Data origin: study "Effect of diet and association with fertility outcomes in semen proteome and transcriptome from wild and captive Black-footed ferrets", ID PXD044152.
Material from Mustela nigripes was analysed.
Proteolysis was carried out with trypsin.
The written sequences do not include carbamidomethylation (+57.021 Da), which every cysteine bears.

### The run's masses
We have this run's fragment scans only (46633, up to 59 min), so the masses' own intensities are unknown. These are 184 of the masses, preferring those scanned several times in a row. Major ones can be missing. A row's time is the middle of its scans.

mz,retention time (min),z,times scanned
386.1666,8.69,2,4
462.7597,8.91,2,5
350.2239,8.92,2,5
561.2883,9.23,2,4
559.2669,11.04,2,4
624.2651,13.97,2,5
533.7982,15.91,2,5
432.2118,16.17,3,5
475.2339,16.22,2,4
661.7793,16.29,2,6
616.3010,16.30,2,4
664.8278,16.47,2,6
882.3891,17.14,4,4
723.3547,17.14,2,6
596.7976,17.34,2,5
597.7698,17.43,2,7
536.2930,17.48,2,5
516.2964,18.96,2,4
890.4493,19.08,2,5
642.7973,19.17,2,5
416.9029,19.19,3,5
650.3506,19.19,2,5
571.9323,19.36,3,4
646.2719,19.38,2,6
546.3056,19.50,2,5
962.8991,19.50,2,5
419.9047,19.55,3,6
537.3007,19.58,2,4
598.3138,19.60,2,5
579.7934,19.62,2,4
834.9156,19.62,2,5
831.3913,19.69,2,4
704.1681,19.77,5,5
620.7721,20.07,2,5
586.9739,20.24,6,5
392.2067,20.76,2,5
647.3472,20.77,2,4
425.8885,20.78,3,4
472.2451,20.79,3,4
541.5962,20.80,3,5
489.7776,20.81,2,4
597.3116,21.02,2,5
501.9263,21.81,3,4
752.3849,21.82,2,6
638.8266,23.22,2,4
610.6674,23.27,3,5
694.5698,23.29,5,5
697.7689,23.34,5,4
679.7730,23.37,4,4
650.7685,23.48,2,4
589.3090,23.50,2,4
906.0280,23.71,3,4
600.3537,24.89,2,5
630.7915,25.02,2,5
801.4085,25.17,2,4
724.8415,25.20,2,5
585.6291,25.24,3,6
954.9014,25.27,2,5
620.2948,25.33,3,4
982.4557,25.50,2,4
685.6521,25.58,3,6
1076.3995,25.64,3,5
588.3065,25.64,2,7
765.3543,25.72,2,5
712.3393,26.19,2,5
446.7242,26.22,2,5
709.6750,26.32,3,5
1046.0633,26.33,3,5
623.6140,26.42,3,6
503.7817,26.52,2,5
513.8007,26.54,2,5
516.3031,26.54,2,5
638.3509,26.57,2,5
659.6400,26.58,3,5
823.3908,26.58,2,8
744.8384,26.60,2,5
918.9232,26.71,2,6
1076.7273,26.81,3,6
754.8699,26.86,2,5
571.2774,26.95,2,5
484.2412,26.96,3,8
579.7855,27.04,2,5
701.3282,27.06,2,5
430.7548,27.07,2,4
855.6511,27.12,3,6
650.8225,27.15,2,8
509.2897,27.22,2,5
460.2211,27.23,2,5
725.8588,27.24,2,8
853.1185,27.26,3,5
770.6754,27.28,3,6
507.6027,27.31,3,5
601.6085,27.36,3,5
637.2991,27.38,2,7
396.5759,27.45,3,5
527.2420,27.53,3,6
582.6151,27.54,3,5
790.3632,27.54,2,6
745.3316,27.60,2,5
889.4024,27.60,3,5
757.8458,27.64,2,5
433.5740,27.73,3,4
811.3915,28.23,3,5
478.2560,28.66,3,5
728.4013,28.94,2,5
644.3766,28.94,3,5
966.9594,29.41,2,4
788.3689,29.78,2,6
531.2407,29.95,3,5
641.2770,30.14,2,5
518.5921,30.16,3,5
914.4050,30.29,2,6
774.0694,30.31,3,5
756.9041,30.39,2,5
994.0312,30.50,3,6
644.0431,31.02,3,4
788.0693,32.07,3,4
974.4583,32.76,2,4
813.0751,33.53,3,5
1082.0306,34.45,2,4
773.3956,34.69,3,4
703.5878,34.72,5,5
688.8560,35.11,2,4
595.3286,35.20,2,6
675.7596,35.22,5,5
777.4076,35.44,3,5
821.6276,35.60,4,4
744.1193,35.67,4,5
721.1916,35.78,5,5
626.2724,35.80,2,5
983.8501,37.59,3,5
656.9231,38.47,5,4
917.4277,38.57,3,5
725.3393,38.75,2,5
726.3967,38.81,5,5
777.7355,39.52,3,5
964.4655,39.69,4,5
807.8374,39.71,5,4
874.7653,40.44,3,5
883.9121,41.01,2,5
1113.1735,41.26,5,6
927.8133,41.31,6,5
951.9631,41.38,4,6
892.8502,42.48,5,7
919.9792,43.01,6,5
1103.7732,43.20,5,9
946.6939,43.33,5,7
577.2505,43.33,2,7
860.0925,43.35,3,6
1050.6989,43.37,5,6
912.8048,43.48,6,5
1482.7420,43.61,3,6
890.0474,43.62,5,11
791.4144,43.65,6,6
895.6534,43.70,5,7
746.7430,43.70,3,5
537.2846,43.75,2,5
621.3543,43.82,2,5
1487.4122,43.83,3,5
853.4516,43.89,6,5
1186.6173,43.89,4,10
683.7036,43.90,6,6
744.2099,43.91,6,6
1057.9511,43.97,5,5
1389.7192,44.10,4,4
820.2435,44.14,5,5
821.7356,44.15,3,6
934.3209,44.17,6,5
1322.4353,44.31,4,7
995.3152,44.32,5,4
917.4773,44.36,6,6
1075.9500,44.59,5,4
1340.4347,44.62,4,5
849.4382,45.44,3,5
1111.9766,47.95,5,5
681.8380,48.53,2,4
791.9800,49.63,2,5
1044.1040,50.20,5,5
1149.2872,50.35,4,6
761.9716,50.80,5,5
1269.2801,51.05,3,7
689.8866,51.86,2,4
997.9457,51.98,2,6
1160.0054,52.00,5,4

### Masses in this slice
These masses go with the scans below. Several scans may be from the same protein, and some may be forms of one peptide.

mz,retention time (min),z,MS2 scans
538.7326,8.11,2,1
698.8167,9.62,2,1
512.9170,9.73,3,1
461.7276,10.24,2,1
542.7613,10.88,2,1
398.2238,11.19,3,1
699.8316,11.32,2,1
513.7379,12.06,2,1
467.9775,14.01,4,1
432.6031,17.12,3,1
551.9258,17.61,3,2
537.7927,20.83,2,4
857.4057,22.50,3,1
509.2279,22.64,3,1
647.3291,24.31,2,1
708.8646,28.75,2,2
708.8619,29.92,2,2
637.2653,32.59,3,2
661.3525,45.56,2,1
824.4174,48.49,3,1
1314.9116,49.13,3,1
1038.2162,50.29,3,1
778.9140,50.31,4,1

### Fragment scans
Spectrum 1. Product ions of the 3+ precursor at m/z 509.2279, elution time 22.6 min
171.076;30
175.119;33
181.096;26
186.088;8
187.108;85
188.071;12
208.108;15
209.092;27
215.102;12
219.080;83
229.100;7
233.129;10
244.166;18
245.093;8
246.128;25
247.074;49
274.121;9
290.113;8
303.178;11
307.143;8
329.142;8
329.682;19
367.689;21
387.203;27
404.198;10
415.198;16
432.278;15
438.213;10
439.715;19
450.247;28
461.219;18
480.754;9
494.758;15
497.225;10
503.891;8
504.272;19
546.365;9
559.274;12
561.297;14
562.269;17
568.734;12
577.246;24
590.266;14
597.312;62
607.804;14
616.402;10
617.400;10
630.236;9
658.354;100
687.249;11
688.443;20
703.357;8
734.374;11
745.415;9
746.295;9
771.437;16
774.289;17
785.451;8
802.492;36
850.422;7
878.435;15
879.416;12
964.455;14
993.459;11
Annotated peaks:
- 175.119: y1
- 208.108: b2-H2O
- 209.092: b2-NH3
- 303.178: y2
- 367.689: y5++
- 439.715: y7++
- 450.247: y3
- 497.225: y8++
- 568.734: y9-NH3++
- 577.246: y9++
- 597.312: y4
- 630.236: b5-H2O
- 687.249: b6-H2O
- 734.374: y5
- 774.289: b7-H2O
- 878.435: y7
- 993.459: y8
Putative peptide: QPFCDGSHFFQR, almost certain
Source protein: CDGSH iron sulfur domain 3 (M1EK33, Mustela putorius)

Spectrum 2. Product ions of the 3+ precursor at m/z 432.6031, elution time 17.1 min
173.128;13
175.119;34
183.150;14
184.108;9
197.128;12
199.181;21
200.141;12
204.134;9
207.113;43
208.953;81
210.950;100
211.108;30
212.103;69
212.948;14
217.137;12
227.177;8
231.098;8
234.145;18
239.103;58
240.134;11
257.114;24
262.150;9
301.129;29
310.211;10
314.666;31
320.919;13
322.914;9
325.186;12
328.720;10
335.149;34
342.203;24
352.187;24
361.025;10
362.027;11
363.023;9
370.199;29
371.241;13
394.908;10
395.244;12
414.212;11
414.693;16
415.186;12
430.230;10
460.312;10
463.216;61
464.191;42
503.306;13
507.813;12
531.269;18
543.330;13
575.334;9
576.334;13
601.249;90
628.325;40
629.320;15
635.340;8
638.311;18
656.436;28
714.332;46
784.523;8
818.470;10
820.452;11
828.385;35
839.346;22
Annotated peaks:
- 183.150: a2
- 234.145: y2
- 328.720: y6++
- 394.908: y11+++
- 395.244: y11+++ isotope
- 460.312: y4
- 507.813: y9++
- 543.330: y10++
- 656.436: y6
- 784.523: y7
- 818.470: b8-H2O
Putative peptide: LPATEKPVLLSK, highly likely
Source protein: Hypoxia up-regulated protein 1 (HYOU1, A0A8U0TCF4, Mustela putorius)

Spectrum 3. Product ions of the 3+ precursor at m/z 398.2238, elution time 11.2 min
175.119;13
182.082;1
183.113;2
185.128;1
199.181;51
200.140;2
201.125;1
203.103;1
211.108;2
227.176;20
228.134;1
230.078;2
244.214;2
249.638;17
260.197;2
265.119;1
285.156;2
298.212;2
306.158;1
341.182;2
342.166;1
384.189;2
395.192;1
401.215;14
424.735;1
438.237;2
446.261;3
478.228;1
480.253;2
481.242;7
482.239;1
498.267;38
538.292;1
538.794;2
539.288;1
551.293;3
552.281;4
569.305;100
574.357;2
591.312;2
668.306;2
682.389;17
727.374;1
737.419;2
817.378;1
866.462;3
Annotated peaks:
- 200.140: a2
- 211.108: b2-NH3
- 228.134: b2
- 260.197: y2
- 438.237: b4-H2O
- 446.261: y4
- 538.292: y9-H2O++
- 574.357: y5
- 737.419: y6
- 866.462: y7
Putative peptide: VQVEYKGEIK, highly likely
Source protein: Heat shock-related 70 kDa protein 2 (HSPA2, M3Z7F7, Mustela putorius)

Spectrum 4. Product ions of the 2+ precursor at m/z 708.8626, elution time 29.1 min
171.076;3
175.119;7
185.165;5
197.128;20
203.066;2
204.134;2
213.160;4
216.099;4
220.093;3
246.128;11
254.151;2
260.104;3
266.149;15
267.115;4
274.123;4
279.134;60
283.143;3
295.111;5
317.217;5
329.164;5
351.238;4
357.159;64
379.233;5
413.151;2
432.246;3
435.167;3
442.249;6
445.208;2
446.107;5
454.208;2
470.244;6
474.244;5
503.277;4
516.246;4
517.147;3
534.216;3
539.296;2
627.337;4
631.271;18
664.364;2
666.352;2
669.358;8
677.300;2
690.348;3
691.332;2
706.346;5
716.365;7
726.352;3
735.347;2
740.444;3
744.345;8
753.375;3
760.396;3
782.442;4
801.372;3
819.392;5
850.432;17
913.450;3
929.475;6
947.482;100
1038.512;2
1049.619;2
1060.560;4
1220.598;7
Annotated peaks:
- 197.128: b2
- 204.134: y2
- 246.128: CI-CO internal
- 260.104: VC internal
- 274.123: CI internal
- 317.217: y3
- 329.164: a3
- 357.159: b3
- 432.246: y4
- 442.249: a4
- 445.208: PPSY internal
- 470.244: b4
- 474.244: y9++
- 503.277: y5
- 516.246: PPSYA internal
- 534.216: PSYAD internal
- 631.271: PPSYAD internal
- 666.352: y6
- 753.375: y7
- 850.432: y8
- 929.475: y9-H2O
- 947.482: y9
- 1060.560: y10
- 1220.598: y11
Putative peptide: PVCIPPSYADLGK, almost certain
Source protein: Non-selective voltage-gated ion channel VDAC2 (VDAC2, M3XVY6, Mustela putorius)

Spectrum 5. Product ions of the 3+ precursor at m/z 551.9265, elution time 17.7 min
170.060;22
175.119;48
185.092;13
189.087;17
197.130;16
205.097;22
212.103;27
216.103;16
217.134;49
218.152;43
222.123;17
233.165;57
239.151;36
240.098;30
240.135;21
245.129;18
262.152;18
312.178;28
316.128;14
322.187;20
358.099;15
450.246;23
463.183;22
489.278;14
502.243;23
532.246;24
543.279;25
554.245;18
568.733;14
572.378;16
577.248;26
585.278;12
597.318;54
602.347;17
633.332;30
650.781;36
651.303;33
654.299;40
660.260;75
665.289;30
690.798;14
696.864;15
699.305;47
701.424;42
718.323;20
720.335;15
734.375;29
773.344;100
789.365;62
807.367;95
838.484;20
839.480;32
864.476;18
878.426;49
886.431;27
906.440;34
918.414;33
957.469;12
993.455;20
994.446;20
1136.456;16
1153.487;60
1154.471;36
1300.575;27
Relative to scan 1, this peptide measures about 128.10 Da heavier. Recurring here: scan 1's y1, y3, y4, y5, y7, y8 and y9++.
Annotated peaks:
- 175.119: y1
- 239.151: b2-H2O
- 240.135: b2-NH3
- 450.246: y3
- 568.733: y9-NH3++
- 577.248: y9++
- 597.318: y4
- 650.781: y10++
- 690.798: y11-NH3++
- 699.305: y11++
- 734.375: y5
- 878.426: y7
- 993.455: y8
- 1136.456: y9-NH3
- 1153.487: y9
Putative peptide: KQPFCDGSHFFQR, almost certain
Source protein: CDGSH iron sulfur domain 3 (M1EK33, Mustela putorius)

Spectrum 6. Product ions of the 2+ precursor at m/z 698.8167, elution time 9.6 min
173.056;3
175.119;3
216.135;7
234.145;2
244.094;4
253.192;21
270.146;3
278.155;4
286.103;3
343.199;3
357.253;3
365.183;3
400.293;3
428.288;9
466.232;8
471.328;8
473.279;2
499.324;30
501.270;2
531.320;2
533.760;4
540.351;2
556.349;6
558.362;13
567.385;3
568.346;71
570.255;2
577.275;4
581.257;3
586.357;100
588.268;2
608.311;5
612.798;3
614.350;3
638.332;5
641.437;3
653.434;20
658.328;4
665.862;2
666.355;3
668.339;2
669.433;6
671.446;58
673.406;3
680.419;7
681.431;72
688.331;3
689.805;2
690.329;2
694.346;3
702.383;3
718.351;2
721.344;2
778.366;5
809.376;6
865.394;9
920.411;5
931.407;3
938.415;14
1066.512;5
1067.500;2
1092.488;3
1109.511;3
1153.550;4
Annotated peaks:
- 173.056: b2
- 244.094: b3
- 278.155: y2
- 365.183: y3
- 466.232: y4
- 533.760: y9++
- 570.255: b6-H2O
- 577.275: y10++
- 581.257: y5
- 588.268: b6
- 612.798: y11++
- 689.805: precursor-H2O++
- 694.346: y6
- 809.376: y7
- 920.411: y8-H2O
- 931.407: b9
- 938.415: y8
- 1066.512: y9
- 1153.550: y10
Putative peptide: GDASKEDIDTSMK, highly likely
Source protein: Hydroxyacyl-coenzyme A dehydrogenase, mitochondrial (HADH, M3YBW4, Mustela putorius)

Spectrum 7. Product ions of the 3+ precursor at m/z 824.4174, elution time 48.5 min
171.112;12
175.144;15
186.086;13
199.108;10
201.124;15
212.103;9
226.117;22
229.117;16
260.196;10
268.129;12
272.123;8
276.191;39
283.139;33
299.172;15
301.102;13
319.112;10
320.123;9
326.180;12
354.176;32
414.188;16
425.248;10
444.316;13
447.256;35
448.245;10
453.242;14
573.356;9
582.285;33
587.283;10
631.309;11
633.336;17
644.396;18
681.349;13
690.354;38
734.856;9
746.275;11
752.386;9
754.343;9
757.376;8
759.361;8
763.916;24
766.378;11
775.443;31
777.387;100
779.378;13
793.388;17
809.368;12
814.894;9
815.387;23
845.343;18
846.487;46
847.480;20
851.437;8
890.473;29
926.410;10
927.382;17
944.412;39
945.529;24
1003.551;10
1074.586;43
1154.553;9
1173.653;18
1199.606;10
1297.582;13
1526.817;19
Annotated peaks:
- 186.086: b2
- 226.117: PGA internal
- 260.196: y2
- 272.123: AEA internal
- 283.139: PGAG internal
- 299.172: b3
- 354.176: PGAGA internal
- 444.316: y4
- 453.242: PGAGAV internal
- 573.356: y5
- 644.396: y6
- 746.275: b7
- 763.916: y16++
- 775.443: y7
- 845.343: b8
- 926.410: b9-H2O
- 927.382: b9-NH3
- 944.412: b9
- 945.529: y9
- 1074.586: y10
- 1173.653: y11
- 1297.582: b14
- 1526.817: y16
Putative peptide: NALDDGCVVPGAGAVEVAMAEALIK via the M+1 peak, almost certain
Source protein: Uncharacterized protein (M3YXP6, Mustela putorius)

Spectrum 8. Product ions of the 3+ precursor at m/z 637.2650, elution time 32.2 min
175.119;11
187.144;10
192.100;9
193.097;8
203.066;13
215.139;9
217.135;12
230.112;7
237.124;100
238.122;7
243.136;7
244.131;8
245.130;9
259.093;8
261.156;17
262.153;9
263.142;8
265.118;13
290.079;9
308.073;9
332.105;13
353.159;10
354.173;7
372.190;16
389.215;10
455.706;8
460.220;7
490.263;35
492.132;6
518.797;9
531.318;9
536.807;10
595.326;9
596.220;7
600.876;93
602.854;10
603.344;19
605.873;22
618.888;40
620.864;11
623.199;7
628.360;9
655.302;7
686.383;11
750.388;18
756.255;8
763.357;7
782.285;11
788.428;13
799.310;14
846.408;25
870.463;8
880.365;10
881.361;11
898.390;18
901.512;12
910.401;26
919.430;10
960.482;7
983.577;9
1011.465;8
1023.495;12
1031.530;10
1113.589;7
Annotated peaks: -
Putative peptide: unidentified

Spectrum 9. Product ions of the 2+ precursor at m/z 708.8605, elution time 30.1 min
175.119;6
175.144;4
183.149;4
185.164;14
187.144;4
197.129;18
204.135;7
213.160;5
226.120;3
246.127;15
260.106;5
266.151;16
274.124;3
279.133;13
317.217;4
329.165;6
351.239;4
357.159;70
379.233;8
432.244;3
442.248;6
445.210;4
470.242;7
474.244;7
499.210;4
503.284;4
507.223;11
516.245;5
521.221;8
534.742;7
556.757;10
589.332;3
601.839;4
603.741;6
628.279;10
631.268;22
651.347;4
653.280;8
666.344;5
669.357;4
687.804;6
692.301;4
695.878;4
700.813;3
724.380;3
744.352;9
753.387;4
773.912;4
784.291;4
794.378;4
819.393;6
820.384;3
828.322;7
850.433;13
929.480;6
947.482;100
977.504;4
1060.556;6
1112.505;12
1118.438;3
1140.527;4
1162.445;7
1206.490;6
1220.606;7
Same precursor as scan 4. The peaks in common include that scan's y5, y6, y7, y8, y9, y9++, y10 and y11.
Annotated peaks:
- 197.129: b2
- 204.135: y2
- 246.127: CI-CO internal
- 260.106: VC internal
- 274.124: CI internal
- 317.217: y3
- 329.165: a3
- 357.159: b3
- 432.244: y4
- 442.248: a4
- 445.210: PPSY internal
- 470.242: b4
- 474.244: y9++
- 503.284: y5
- 516.245: PPSYA internal
- 631.268: PPSYAD internal
- 666.344: y6
- 753.387: y7
- 850.433: y8
- 929.480: y9-H2O
- 947.482: y9
- 1060.556: y10
- 1220.606: y11
Putative peptide: PVCIPPSYADLGK, almost certain
Source protein: Non-selective voltage-gated ion channel VDAC2 (VDAC2, M3XVY6, Mustela putorius)

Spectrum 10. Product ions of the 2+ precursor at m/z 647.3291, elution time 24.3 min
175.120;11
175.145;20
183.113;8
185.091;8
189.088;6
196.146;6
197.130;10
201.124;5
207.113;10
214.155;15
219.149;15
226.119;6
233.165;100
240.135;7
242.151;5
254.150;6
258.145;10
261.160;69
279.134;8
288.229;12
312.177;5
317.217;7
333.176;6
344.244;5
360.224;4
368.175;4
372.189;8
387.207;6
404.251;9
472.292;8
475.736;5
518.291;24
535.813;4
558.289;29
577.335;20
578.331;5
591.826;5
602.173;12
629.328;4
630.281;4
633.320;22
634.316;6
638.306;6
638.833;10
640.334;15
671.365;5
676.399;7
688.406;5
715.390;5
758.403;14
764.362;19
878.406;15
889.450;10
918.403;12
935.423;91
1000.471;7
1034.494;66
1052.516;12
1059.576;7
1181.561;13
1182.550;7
Annotated peaks:
- 214.155: a2
- 242.151: b2
- 258.145: y2-H2O
- 333.176: y3
- 387.207: b3-H2O
- 558.289: y5
- 671.365: y6
- 758.403: y7
- 889.450: y8
- 1034.494: y9-H2O
- 1052.516: y9
Putative peptide: QLYMSLPQGEK, almost certain
Source protein: Glutamine synthetase (GLUL, M3YJB2, Mustela putorius)
Probable co-eluting peptide: IFVGNMDNSGLK, 2+, precursor 647.83. Ions: b2 261.160, y3 317.217, y4 404.251, y5 518.291, y6 633.320, y7 764.362, y8 878.406, y9 935.423, y11 1181.561

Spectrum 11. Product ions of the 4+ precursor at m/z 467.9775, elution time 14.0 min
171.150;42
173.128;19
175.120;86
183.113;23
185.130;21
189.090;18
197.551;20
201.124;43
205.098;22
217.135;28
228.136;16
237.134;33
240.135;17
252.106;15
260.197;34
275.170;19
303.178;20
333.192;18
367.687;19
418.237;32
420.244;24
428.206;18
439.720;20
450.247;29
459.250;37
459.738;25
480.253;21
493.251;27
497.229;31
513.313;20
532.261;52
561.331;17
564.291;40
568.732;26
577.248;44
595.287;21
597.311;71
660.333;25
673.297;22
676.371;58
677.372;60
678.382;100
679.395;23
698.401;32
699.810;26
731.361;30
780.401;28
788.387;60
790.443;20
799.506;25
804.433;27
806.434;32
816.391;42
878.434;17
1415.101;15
Against scan 5, this peptide measures about 215.12 Da heavier. The peaks in common include that scan's y1, y3, y4, y7 and y9++.
Annotated peaks:
- 175.120: y1
- 228.136: b4-NH3++
- 303.178: y2
- 367.687: y5++
- 439.720: y7++
- 450.247: y3
- 497.229: y8++
- 568.732: y9-NH3++
- 577.248: y9++
- 597.311: y4
- 698.401: b6-H2O
- 878.434: y7
Putative peptide: SKKQPFCDGSHFFQR, almost certain
Source protein: CDGSH iron sulfur domain 3 (M1EK33, Mustela putorius)
Probable co-eluting peptide: HNIQALLK, 2+, precursor 468.78. Ions: y2 260.197, b4 493.251, b5 564.291, b6 677.372, y7 799.506

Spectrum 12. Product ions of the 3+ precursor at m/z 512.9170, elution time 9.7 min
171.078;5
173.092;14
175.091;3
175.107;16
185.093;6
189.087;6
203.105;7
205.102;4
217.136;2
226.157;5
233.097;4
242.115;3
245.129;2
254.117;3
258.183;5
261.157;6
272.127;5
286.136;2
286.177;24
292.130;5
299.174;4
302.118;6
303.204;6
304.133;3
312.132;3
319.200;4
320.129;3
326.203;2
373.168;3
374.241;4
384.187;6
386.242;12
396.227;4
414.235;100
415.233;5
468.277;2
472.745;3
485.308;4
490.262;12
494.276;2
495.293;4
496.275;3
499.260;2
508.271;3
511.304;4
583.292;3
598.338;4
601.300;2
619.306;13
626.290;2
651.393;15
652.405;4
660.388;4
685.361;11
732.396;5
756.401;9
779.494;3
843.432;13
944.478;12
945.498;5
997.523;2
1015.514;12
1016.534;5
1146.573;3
Annotated peaks:
- 175.107: a2
- 185.093: b2-H2O
- 203.105: b2
- 261.157: y2
- 272.127: b3-H2O
- 302.118: STM-H2O internal
- 304.133: TMA internal
- 312.132: SSH internal
- 320.129: STM internal
- 373.168: b4-H2O
- 374.241: y3
- 472.745: y9++
- 494.276: y4-NH3
- 499.260: y10-H2O++
- 508.271: y10++
- 511.304: y4
- 598.338: y5
- 685.361: y6
- 756.401: y7
- 843.432: y8
- 944.478: y9
- 997.523: y10-H2O
- 1015.514: y10
- 1146.573: y11
Putative peptide: TTSTMATSASSHLNK, almost certain
Source protein: Glutamine synthetase (GLUL, M3YJB2, Mustela putorius)

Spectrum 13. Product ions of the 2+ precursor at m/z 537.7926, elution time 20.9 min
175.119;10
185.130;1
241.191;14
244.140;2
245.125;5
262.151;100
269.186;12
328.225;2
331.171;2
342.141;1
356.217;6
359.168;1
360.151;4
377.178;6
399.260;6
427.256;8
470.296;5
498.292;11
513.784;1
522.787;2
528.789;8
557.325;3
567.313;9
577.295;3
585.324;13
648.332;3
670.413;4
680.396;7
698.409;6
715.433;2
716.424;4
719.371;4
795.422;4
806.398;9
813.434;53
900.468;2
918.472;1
Annotated peaks: -
Putative peptide: no reliable match

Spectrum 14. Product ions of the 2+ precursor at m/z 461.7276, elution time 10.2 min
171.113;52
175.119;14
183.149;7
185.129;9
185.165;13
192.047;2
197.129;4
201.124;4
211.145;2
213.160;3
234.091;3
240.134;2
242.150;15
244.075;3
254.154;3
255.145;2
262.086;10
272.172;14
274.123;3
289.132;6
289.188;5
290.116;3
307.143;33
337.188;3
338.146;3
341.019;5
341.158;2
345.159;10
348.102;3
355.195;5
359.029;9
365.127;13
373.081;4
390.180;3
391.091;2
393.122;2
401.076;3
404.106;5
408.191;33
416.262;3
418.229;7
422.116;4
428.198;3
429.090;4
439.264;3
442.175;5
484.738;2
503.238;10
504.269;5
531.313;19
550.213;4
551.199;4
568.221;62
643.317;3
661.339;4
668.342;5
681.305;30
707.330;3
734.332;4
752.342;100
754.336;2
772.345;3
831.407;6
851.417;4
Annotated peaks:
- 171.113: b2
- 185.129: AL internal
- 234.091: CT-CO internal
- 242.150: b3
- 244.075: CT-H2O internal
- 262.086: CT internal
- 274.123: LC internal
- 289.132: y2-H2O
- 290.116: y2-NH3
- 307.143: y2
- 341.158: y5++
- 345.159: ALC internal
- 390.180: y3-H2O
- 404.106: CTC-H2O internal
- 408.191: y3
- 422.116: CTC internal
- 550.213: y4-H2O
- 551.199: y4-NH3
- 568.221: y4
- 681.305: y5
- 734.332: y6-H2O
- 752.342: y6
- 851.417: y7
Putative peptide: AVALCTCK, almost certain
Source protein: CDGSH iron sulfur domain 3 (M1EK33, Mustela putorius)

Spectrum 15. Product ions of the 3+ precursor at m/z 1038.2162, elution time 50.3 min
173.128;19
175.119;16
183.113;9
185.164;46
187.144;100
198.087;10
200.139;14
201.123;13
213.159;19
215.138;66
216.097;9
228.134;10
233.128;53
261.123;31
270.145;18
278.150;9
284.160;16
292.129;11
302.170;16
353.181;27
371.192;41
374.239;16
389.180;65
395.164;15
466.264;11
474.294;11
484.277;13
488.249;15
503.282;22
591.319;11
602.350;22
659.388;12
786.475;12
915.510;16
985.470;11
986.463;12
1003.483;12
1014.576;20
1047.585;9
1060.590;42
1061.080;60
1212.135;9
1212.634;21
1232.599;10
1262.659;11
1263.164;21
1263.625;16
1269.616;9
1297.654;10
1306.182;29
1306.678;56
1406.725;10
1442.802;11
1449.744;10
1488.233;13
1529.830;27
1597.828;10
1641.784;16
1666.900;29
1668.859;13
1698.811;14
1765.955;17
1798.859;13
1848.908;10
Annotated peaks:
- 173.128: LS-CO internal
- 183.113: LS-H2O internal
- 185.164: LV-CO internal
- 187.144: a2
- 200.139: NL-CO internal
- 201.123: LS internal
- 213.159: LV internal
- 215.138: b2
- 228.134: NL internal
- 284.160: b3-H2O
- 302.170: b3
- 371.192: b4-H2O
- 374.239: y3
- 484.277: b5-H2O
- 503.282: y4
- 591.319: PASVVH internal
- 602.350: y5
- 786.475: y7
- 915.510: y8
- 1014.576: y9
- 1060.590: y20++
- 1212.135: y23++
- 1212.634: y23++ isotope
- 1262.659: y24++
- 1263.164: y24++ isotope
- 1297.654: y25-NH3++
- 1306.182: y25++
- 1306.678: y25++ isotope
- 1442.802: y13
- 1449.744: y28++
- 1529.830: y14
- 1666.900: y15
- 1765.955: y16
Putative peptide: TLSSISTSTDPASVVHSTDLVVEAIVENLK, almost certain
Source protein: Hydroxyacyl-coenzyme A dehydrogenase, mitochondrial (HADH, M3YBW4, Mustela putorius)

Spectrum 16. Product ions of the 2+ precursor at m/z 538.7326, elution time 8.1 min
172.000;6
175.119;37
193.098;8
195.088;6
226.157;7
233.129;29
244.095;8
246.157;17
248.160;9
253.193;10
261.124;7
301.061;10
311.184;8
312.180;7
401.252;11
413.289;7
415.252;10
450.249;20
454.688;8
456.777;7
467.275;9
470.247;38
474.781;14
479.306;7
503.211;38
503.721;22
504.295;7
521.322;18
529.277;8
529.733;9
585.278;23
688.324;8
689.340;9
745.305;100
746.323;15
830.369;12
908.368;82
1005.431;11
Annotated peaks:
- 175.119: y1
- 233.129: PY-CO internal
- 261.124: PY internal
- 312.180: y2
- 454.688: y7++
- 470.247: y4
- 503.211: y8++
- 529.733: precursor-H2O++
- 585.278: y5
- 745.305: y6
- 908.368: y7
- 1005.431: y8
Putative peptide: APYCDGTHR, almost certain
Source protein: CDGSH iron sulfur domain 3 (M1EK33, Mustela putorius)

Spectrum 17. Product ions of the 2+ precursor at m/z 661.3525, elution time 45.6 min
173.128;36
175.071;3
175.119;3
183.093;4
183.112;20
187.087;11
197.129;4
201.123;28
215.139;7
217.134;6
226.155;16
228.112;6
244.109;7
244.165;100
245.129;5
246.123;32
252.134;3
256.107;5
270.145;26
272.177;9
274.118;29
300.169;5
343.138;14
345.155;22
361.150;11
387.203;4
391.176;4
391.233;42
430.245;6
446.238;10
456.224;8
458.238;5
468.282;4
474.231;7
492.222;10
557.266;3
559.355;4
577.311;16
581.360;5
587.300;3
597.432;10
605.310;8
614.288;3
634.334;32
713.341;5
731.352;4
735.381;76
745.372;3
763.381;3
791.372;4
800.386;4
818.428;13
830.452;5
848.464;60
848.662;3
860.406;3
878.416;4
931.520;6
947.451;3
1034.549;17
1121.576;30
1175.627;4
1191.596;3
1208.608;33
Annotated peaks:
- 173.128: a2
- 175.071: SS internal
- 183.112: b2-H2O
- 197.129: LT-H2O internal
- 201.123: b2
- 215.139: LT internal
- 217.134: FP-CO internal
- 226.155: y2-H2O
- 244.109: GW internal
- 244.165: y2
- 245.129: FP internal
- 246.123: SW-CO internal
- 256.107: SW-H2O internal
- 270.145: b3-H2O
- 272.177: WL-CO internal
- 274.118: SW internal
- 300.169: WL internal
- 343.138: SSW-H2O internal
- 345.155: TGW internal
- 361.150: SSW internal
- 387.203: SWL internal
- 391.176: GWF internal
- 391.233: y3
- 446.238: a4
- 456.224: b4-H2O
- 458.238: WLTG internal
- 474.231: b4
- 492.222: TGWF internal
- 577.311: y4
- 634.334: y5
- 735.381: y6
- 830.452: y7-H2O
- 848.464: y7
- 1034.549: y8
- 1121.576: y9
- 1208.608: y10
Putative peptide: ISSWLTGWFPK, almost certain
Source protein: CDGSH iron sulfur domain 3 (M1EK33, Mustela putorius)

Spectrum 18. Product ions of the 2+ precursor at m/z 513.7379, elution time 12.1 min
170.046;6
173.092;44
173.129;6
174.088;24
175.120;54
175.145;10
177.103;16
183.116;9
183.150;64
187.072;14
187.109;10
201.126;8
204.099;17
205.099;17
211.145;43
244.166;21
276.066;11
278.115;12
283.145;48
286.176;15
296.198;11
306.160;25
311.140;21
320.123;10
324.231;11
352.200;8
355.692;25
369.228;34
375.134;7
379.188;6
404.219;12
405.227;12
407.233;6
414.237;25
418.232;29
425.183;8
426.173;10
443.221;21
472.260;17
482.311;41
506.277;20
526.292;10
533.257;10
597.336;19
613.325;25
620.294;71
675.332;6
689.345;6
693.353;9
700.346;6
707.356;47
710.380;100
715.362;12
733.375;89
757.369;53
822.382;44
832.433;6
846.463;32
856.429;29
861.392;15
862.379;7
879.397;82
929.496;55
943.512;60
Annotated peaks:
- 175.120: y1
- 177.103: a2
- 205.099: b2
- 306.160: y2
- 320.123: b3
- 405.227: y3
- 506.277: y4
- 689.345: y6-H2O
- 707.356: y6
- 822.382: y7
- 861.392: y8-H2O
- 862.379: y8-NH3
- 879.397: y8
Putative peptide: FGDSNTVMR, almost certain
Source protein: Desmoplakin (LOC101676103, A0A8U0RDD9, Mustela putorius)

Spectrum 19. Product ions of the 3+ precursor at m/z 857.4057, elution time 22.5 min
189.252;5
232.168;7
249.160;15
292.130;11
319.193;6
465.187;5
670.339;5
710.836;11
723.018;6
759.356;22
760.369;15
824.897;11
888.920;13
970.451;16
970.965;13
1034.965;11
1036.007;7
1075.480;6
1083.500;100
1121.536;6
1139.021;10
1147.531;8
Annotated peaks:
- 249.160: a2
- 292.130: YQ internal
- 710.836: y12++
- 760.369: y13++
- 824.897: y14++
- 888.920: y15++
- 970.451: y16++
- 1034.965: y17++
- 1083.500: y18++
- 1139.021: y19-NH3++
- 1147.531: y19++
Putative peptide: LYQPEYQEVSTEEQREEISGR, highly likely
Source protein: Hypoxia up-regulated protein 1 (HYOU1, A0A8U0TCF4, Mustela putorius)

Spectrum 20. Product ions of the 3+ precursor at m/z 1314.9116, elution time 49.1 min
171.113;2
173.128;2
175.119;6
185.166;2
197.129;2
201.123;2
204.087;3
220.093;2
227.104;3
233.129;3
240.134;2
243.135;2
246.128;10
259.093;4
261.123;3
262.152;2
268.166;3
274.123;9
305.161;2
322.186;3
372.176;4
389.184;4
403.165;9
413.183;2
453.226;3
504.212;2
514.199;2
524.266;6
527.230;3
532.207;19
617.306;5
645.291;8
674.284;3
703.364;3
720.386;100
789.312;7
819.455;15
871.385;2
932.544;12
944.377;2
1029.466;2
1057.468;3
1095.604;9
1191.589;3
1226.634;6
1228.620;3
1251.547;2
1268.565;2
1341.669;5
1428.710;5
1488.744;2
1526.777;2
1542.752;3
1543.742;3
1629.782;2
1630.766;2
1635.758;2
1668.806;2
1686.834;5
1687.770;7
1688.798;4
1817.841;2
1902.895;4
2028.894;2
Annotated peaks:
- 171.113: VA internal
- 175.119: y1
- 197.129: VP internal
- 227.104: PE internal
- 243.135: IE internal
- 246.128: a2
- 259.093: EE internal
- 268.166: PVA internal
- 274.123: b2
- 305.161: y2-NH3
- 322.186: y2
- 372.176: IEE internal
- 403.165: b3
- 413.183: PEW internal
- 453.226: y3
- 504.212: a4
- 514.199: b4-H2O
- 524.266: y4
- 532.207: b4
- 645.291: b5
- 703.364: y6-NH3
- 720.386: y6
- 819.455: y7
- 871.385: b7
- 932.544: y8
- 1029.466: a8
- 1057.468: b8
- 1095.604: y9
- 1226.634: y10
- 1341.669: y11
- 1428.710: y12
- 1542.752: y13
- 1543.742: y13 isotope
- 1629.782: y14
- 1668.806: y15-H2O
Putative peptide: CIEELPEWNFDGSSTFQSEGSNSDMYLVPVAMFR, almost certain
Source protein: Glutamine synthetase (GLUL, M3YJB2, Mustela putorius)

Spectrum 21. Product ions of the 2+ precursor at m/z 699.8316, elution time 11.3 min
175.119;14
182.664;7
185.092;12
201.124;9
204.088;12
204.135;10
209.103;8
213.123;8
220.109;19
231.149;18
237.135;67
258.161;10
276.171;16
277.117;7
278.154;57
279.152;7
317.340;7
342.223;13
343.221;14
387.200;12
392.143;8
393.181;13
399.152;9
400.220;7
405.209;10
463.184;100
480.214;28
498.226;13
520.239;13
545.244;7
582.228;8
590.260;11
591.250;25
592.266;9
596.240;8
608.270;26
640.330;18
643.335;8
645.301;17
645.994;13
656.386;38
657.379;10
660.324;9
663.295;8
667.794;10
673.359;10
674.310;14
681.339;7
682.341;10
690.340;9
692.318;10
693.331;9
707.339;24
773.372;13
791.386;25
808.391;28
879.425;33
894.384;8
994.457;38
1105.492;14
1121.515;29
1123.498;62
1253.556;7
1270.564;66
Annotated peaks:
- 201.124: TV internal
- 258.161: b2-H2O
- 276.171: b2
- 277.117: FE internal
- 278.154: y2
- 387.200: b3-H2O
- 393.181: y3
- 400.220: ATVQ internal
- 405.209: b3
- 463.184: y4-NH3
- 480.214: y4
- 520.239: b4
- 590.260: y5-H2O
- 591.250: y5-NH3
- 608.270: y5
- 674.310: b6-H2O
- 692.318: b6
- 707.339: y6
- 773.372: b7-H2O
- 791.386: b7
- 808.391: y7
- 879.425: y8
- 994.457: y9
- 1105.492: y10-H2O
- 1121.515: b10
- 1123.498: y10
- 1253.556: y11-NH3
- 1270.564: y11
Putative peptide: KFEDATVQSDMK, almost certain
Source protein: Heat shock-related 70 kDa protein 2 (HSPA2, M3Z7F7, Mustela putorius)

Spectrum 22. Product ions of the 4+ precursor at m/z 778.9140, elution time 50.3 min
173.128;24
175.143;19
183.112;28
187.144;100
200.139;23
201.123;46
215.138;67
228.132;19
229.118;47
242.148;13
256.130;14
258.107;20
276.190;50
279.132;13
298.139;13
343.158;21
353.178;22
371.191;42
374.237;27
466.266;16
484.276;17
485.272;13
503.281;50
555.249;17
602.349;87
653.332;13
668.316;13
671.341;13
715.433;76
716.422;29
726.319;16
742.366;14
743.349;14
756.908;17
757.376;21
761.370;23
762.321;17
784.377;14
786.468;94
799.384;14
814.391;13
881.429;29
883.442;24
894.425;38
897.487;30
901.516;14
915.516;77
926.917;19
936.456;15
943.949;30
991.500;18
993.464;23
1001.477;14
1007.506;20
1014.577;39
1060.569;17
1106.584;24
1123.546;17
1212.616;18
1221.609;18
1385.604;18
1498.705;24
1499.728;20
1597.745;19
The same neutral mass as scan 15, in a different charge state and at about the same time. Shared peaks include scan 15's b2, y3, y4, y5, y7, y8, y9 and y20++.
Annotated peaks:
- 173.128: LS-CO internal
- 183.112: LS-H2O internal
- 187.144: a2
- 200.139: NL-CO internal
- 201.123: LS internal
- 215.138: b2
- 228.132: NL internal
- 229.118: DL internal
- 256.130: PAS internal
- 343.158: VEN internal
- 371.191: b4-H2O
- 374.237: y3
- 484.276: b5-H2O
- 485.272: y4-H2O
- 503.281: y4
- 602.349: y5
- 715.433: y6
- 756.908: y14-NH3++
- 786.468: y7
- 915.516: y8
- 943.949: b19++
- 993.464: b10
- 1014.577: y9
- 1060.569: y20++
Putative peptide: TLSSISTSTDPASVVHSTDLVVEAIVENLK, highly likely
Source protein: Hydroxyacyl-coenzyme A dehydrogenase, mitochondrial (HADH, M3YBW4, Mustela putorius)

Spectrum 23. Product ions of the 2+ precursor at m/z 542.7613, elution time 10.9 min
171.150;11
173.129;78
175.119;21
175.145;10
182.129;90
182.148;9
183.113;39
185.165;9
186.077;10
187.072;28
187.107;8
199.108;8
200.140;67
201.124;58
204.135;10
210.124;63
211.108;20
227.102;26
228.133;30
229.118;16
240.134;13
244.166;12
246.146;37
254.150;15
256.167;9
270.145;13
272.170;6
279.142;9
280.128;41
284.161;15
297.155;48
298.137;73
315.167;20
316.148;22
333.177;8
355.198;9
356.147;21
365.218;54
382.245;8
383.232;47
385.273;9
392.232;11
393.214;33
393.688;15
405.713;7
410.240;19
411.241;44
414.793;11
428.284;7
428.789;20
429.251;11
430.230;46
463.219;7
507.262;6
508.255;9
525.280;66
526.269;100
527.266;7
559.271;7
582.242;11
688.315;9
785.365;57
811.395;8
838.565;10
Annotated peaks:
- 187.072: b2
- 187.107: y2-NH3
- 204.135: y2
- 315.167: y3-H2O
- 316.148: y3-NH3
- 333.177: y3
- 430.230: y4
- 559.271: y5
- 688.315: y6
- 785.365: y7
Putative peptide: EGIPEEPEKG, highly likely
Source protein: Testis-expressed protein 54-like (LOC123387304, A0A8U0R8X3, Mustela putorius)

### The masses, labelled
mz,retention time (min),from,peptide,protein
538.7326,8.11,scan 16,APYCDGTHR,CDGSH iron sulfur domain 3 (M1EK33)
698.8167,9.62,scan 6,GDASKEDIDTSMK,HADH
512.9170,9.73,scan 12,TTSTMATSASSHLNK,GLUL
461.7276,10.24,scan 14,AVALCTCK,CDGSH iron sulfur domain 3 (M1EK33)
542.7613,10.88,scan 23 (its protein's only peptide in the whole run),EGIPEEPEKG,Testis-expressed protein 54-like (A0A8U0R8X3) (rests on one peptide)
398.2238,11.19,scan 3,VQVEYKGEIK,HSPA2
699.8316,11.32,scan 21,KFEDATVQSDMK,HSPA2
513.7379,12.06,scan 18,FGDSNTVMR,Desmoplakin (A0A8U0RDD9)
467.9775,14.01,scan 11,SKKQPFCDGSHFFQR,CDGSH iron sulfur domain 3 (M1EK33)
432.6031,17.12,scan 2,LPATEKPVLLSK,HYOU1
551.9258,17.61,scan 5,KQPFCDGSHFFQR,CDGSH iron sulfur domain 3 (M1EK33)
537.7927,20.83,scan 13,not assigned,-
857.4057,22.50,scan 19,LYQPEYQEVSTEEQREEISGR,HYOU1
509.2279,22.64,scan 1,QPFCDGSHFFQR,CDGSH iron sulfur domain 3 (M1EK33)
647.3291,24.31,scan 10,QLYMSLPQGEK,GLUL
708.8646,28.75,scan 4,PVCIPPSYADLGK,VDAC2
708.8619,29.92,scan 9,PVCIPPSYADLGK,VDAC2
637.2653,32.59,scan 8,not assigned,-
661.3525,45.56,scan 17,ISSWLTGWFPK,CDGSH iron sulfur domain 3 (M1EK33)
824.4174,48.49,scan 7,NALDDGCVVPGAGAVEVAMAEALIK via the M+1 peak,Uncharacterized protein (M3YXP6)
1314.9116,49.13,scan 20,CIEELPEWNFDGSSTFQSEGSNSDMYLVPVAMFR,GLUL
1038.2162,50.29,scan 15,TLSSISTSTDPASVVHSTDLVVEAIVENLK,HADH
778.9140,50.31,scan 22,TLSSISTSTDPASVVHSTDLVVEAIVENLK,HADH

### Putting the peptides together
- Scans 1, 5, 11, 14, 16 and 17: 6 peptides of CDGSH iron sulfur domain 3 (M1EK33, Mustela putorius). These scans cover residues 15-25, 56-70, 85-92 and 97-105 of its 118 residues.
- Scans 2 and 19: 2 peptides of Hypoxia up-regulated protein 1 (HYOU1, A0A8U0TCF4, Mustela putorius). These scans cover residues 764-784 and 888-899 of its 1008 residues.
- Scans 3 and 21: 2 peptides of Heat shock-related 70 kDa protein 2 (HSPA2, M3Z7F7, Mustela putorius). These scans cover residues 78-89 and 104-113 of its 635 residues.
- Scans 6, 15 and 22: 2 peptides of Hydroxyacyl-coenzyme A dehydrogenase, mitochondrial (HADH, M3YBW4, Mustela putorius). These scans cover residues 156-185 and 297-309 of its 374 residues.
- Scans 10, 12 and 20: 3 peptides of Glutamine synthetase (GLUL, M3YJB2, Mustela putorius). These scans cover residues 38-52, 56-66 and 94-127 of its 414 residues.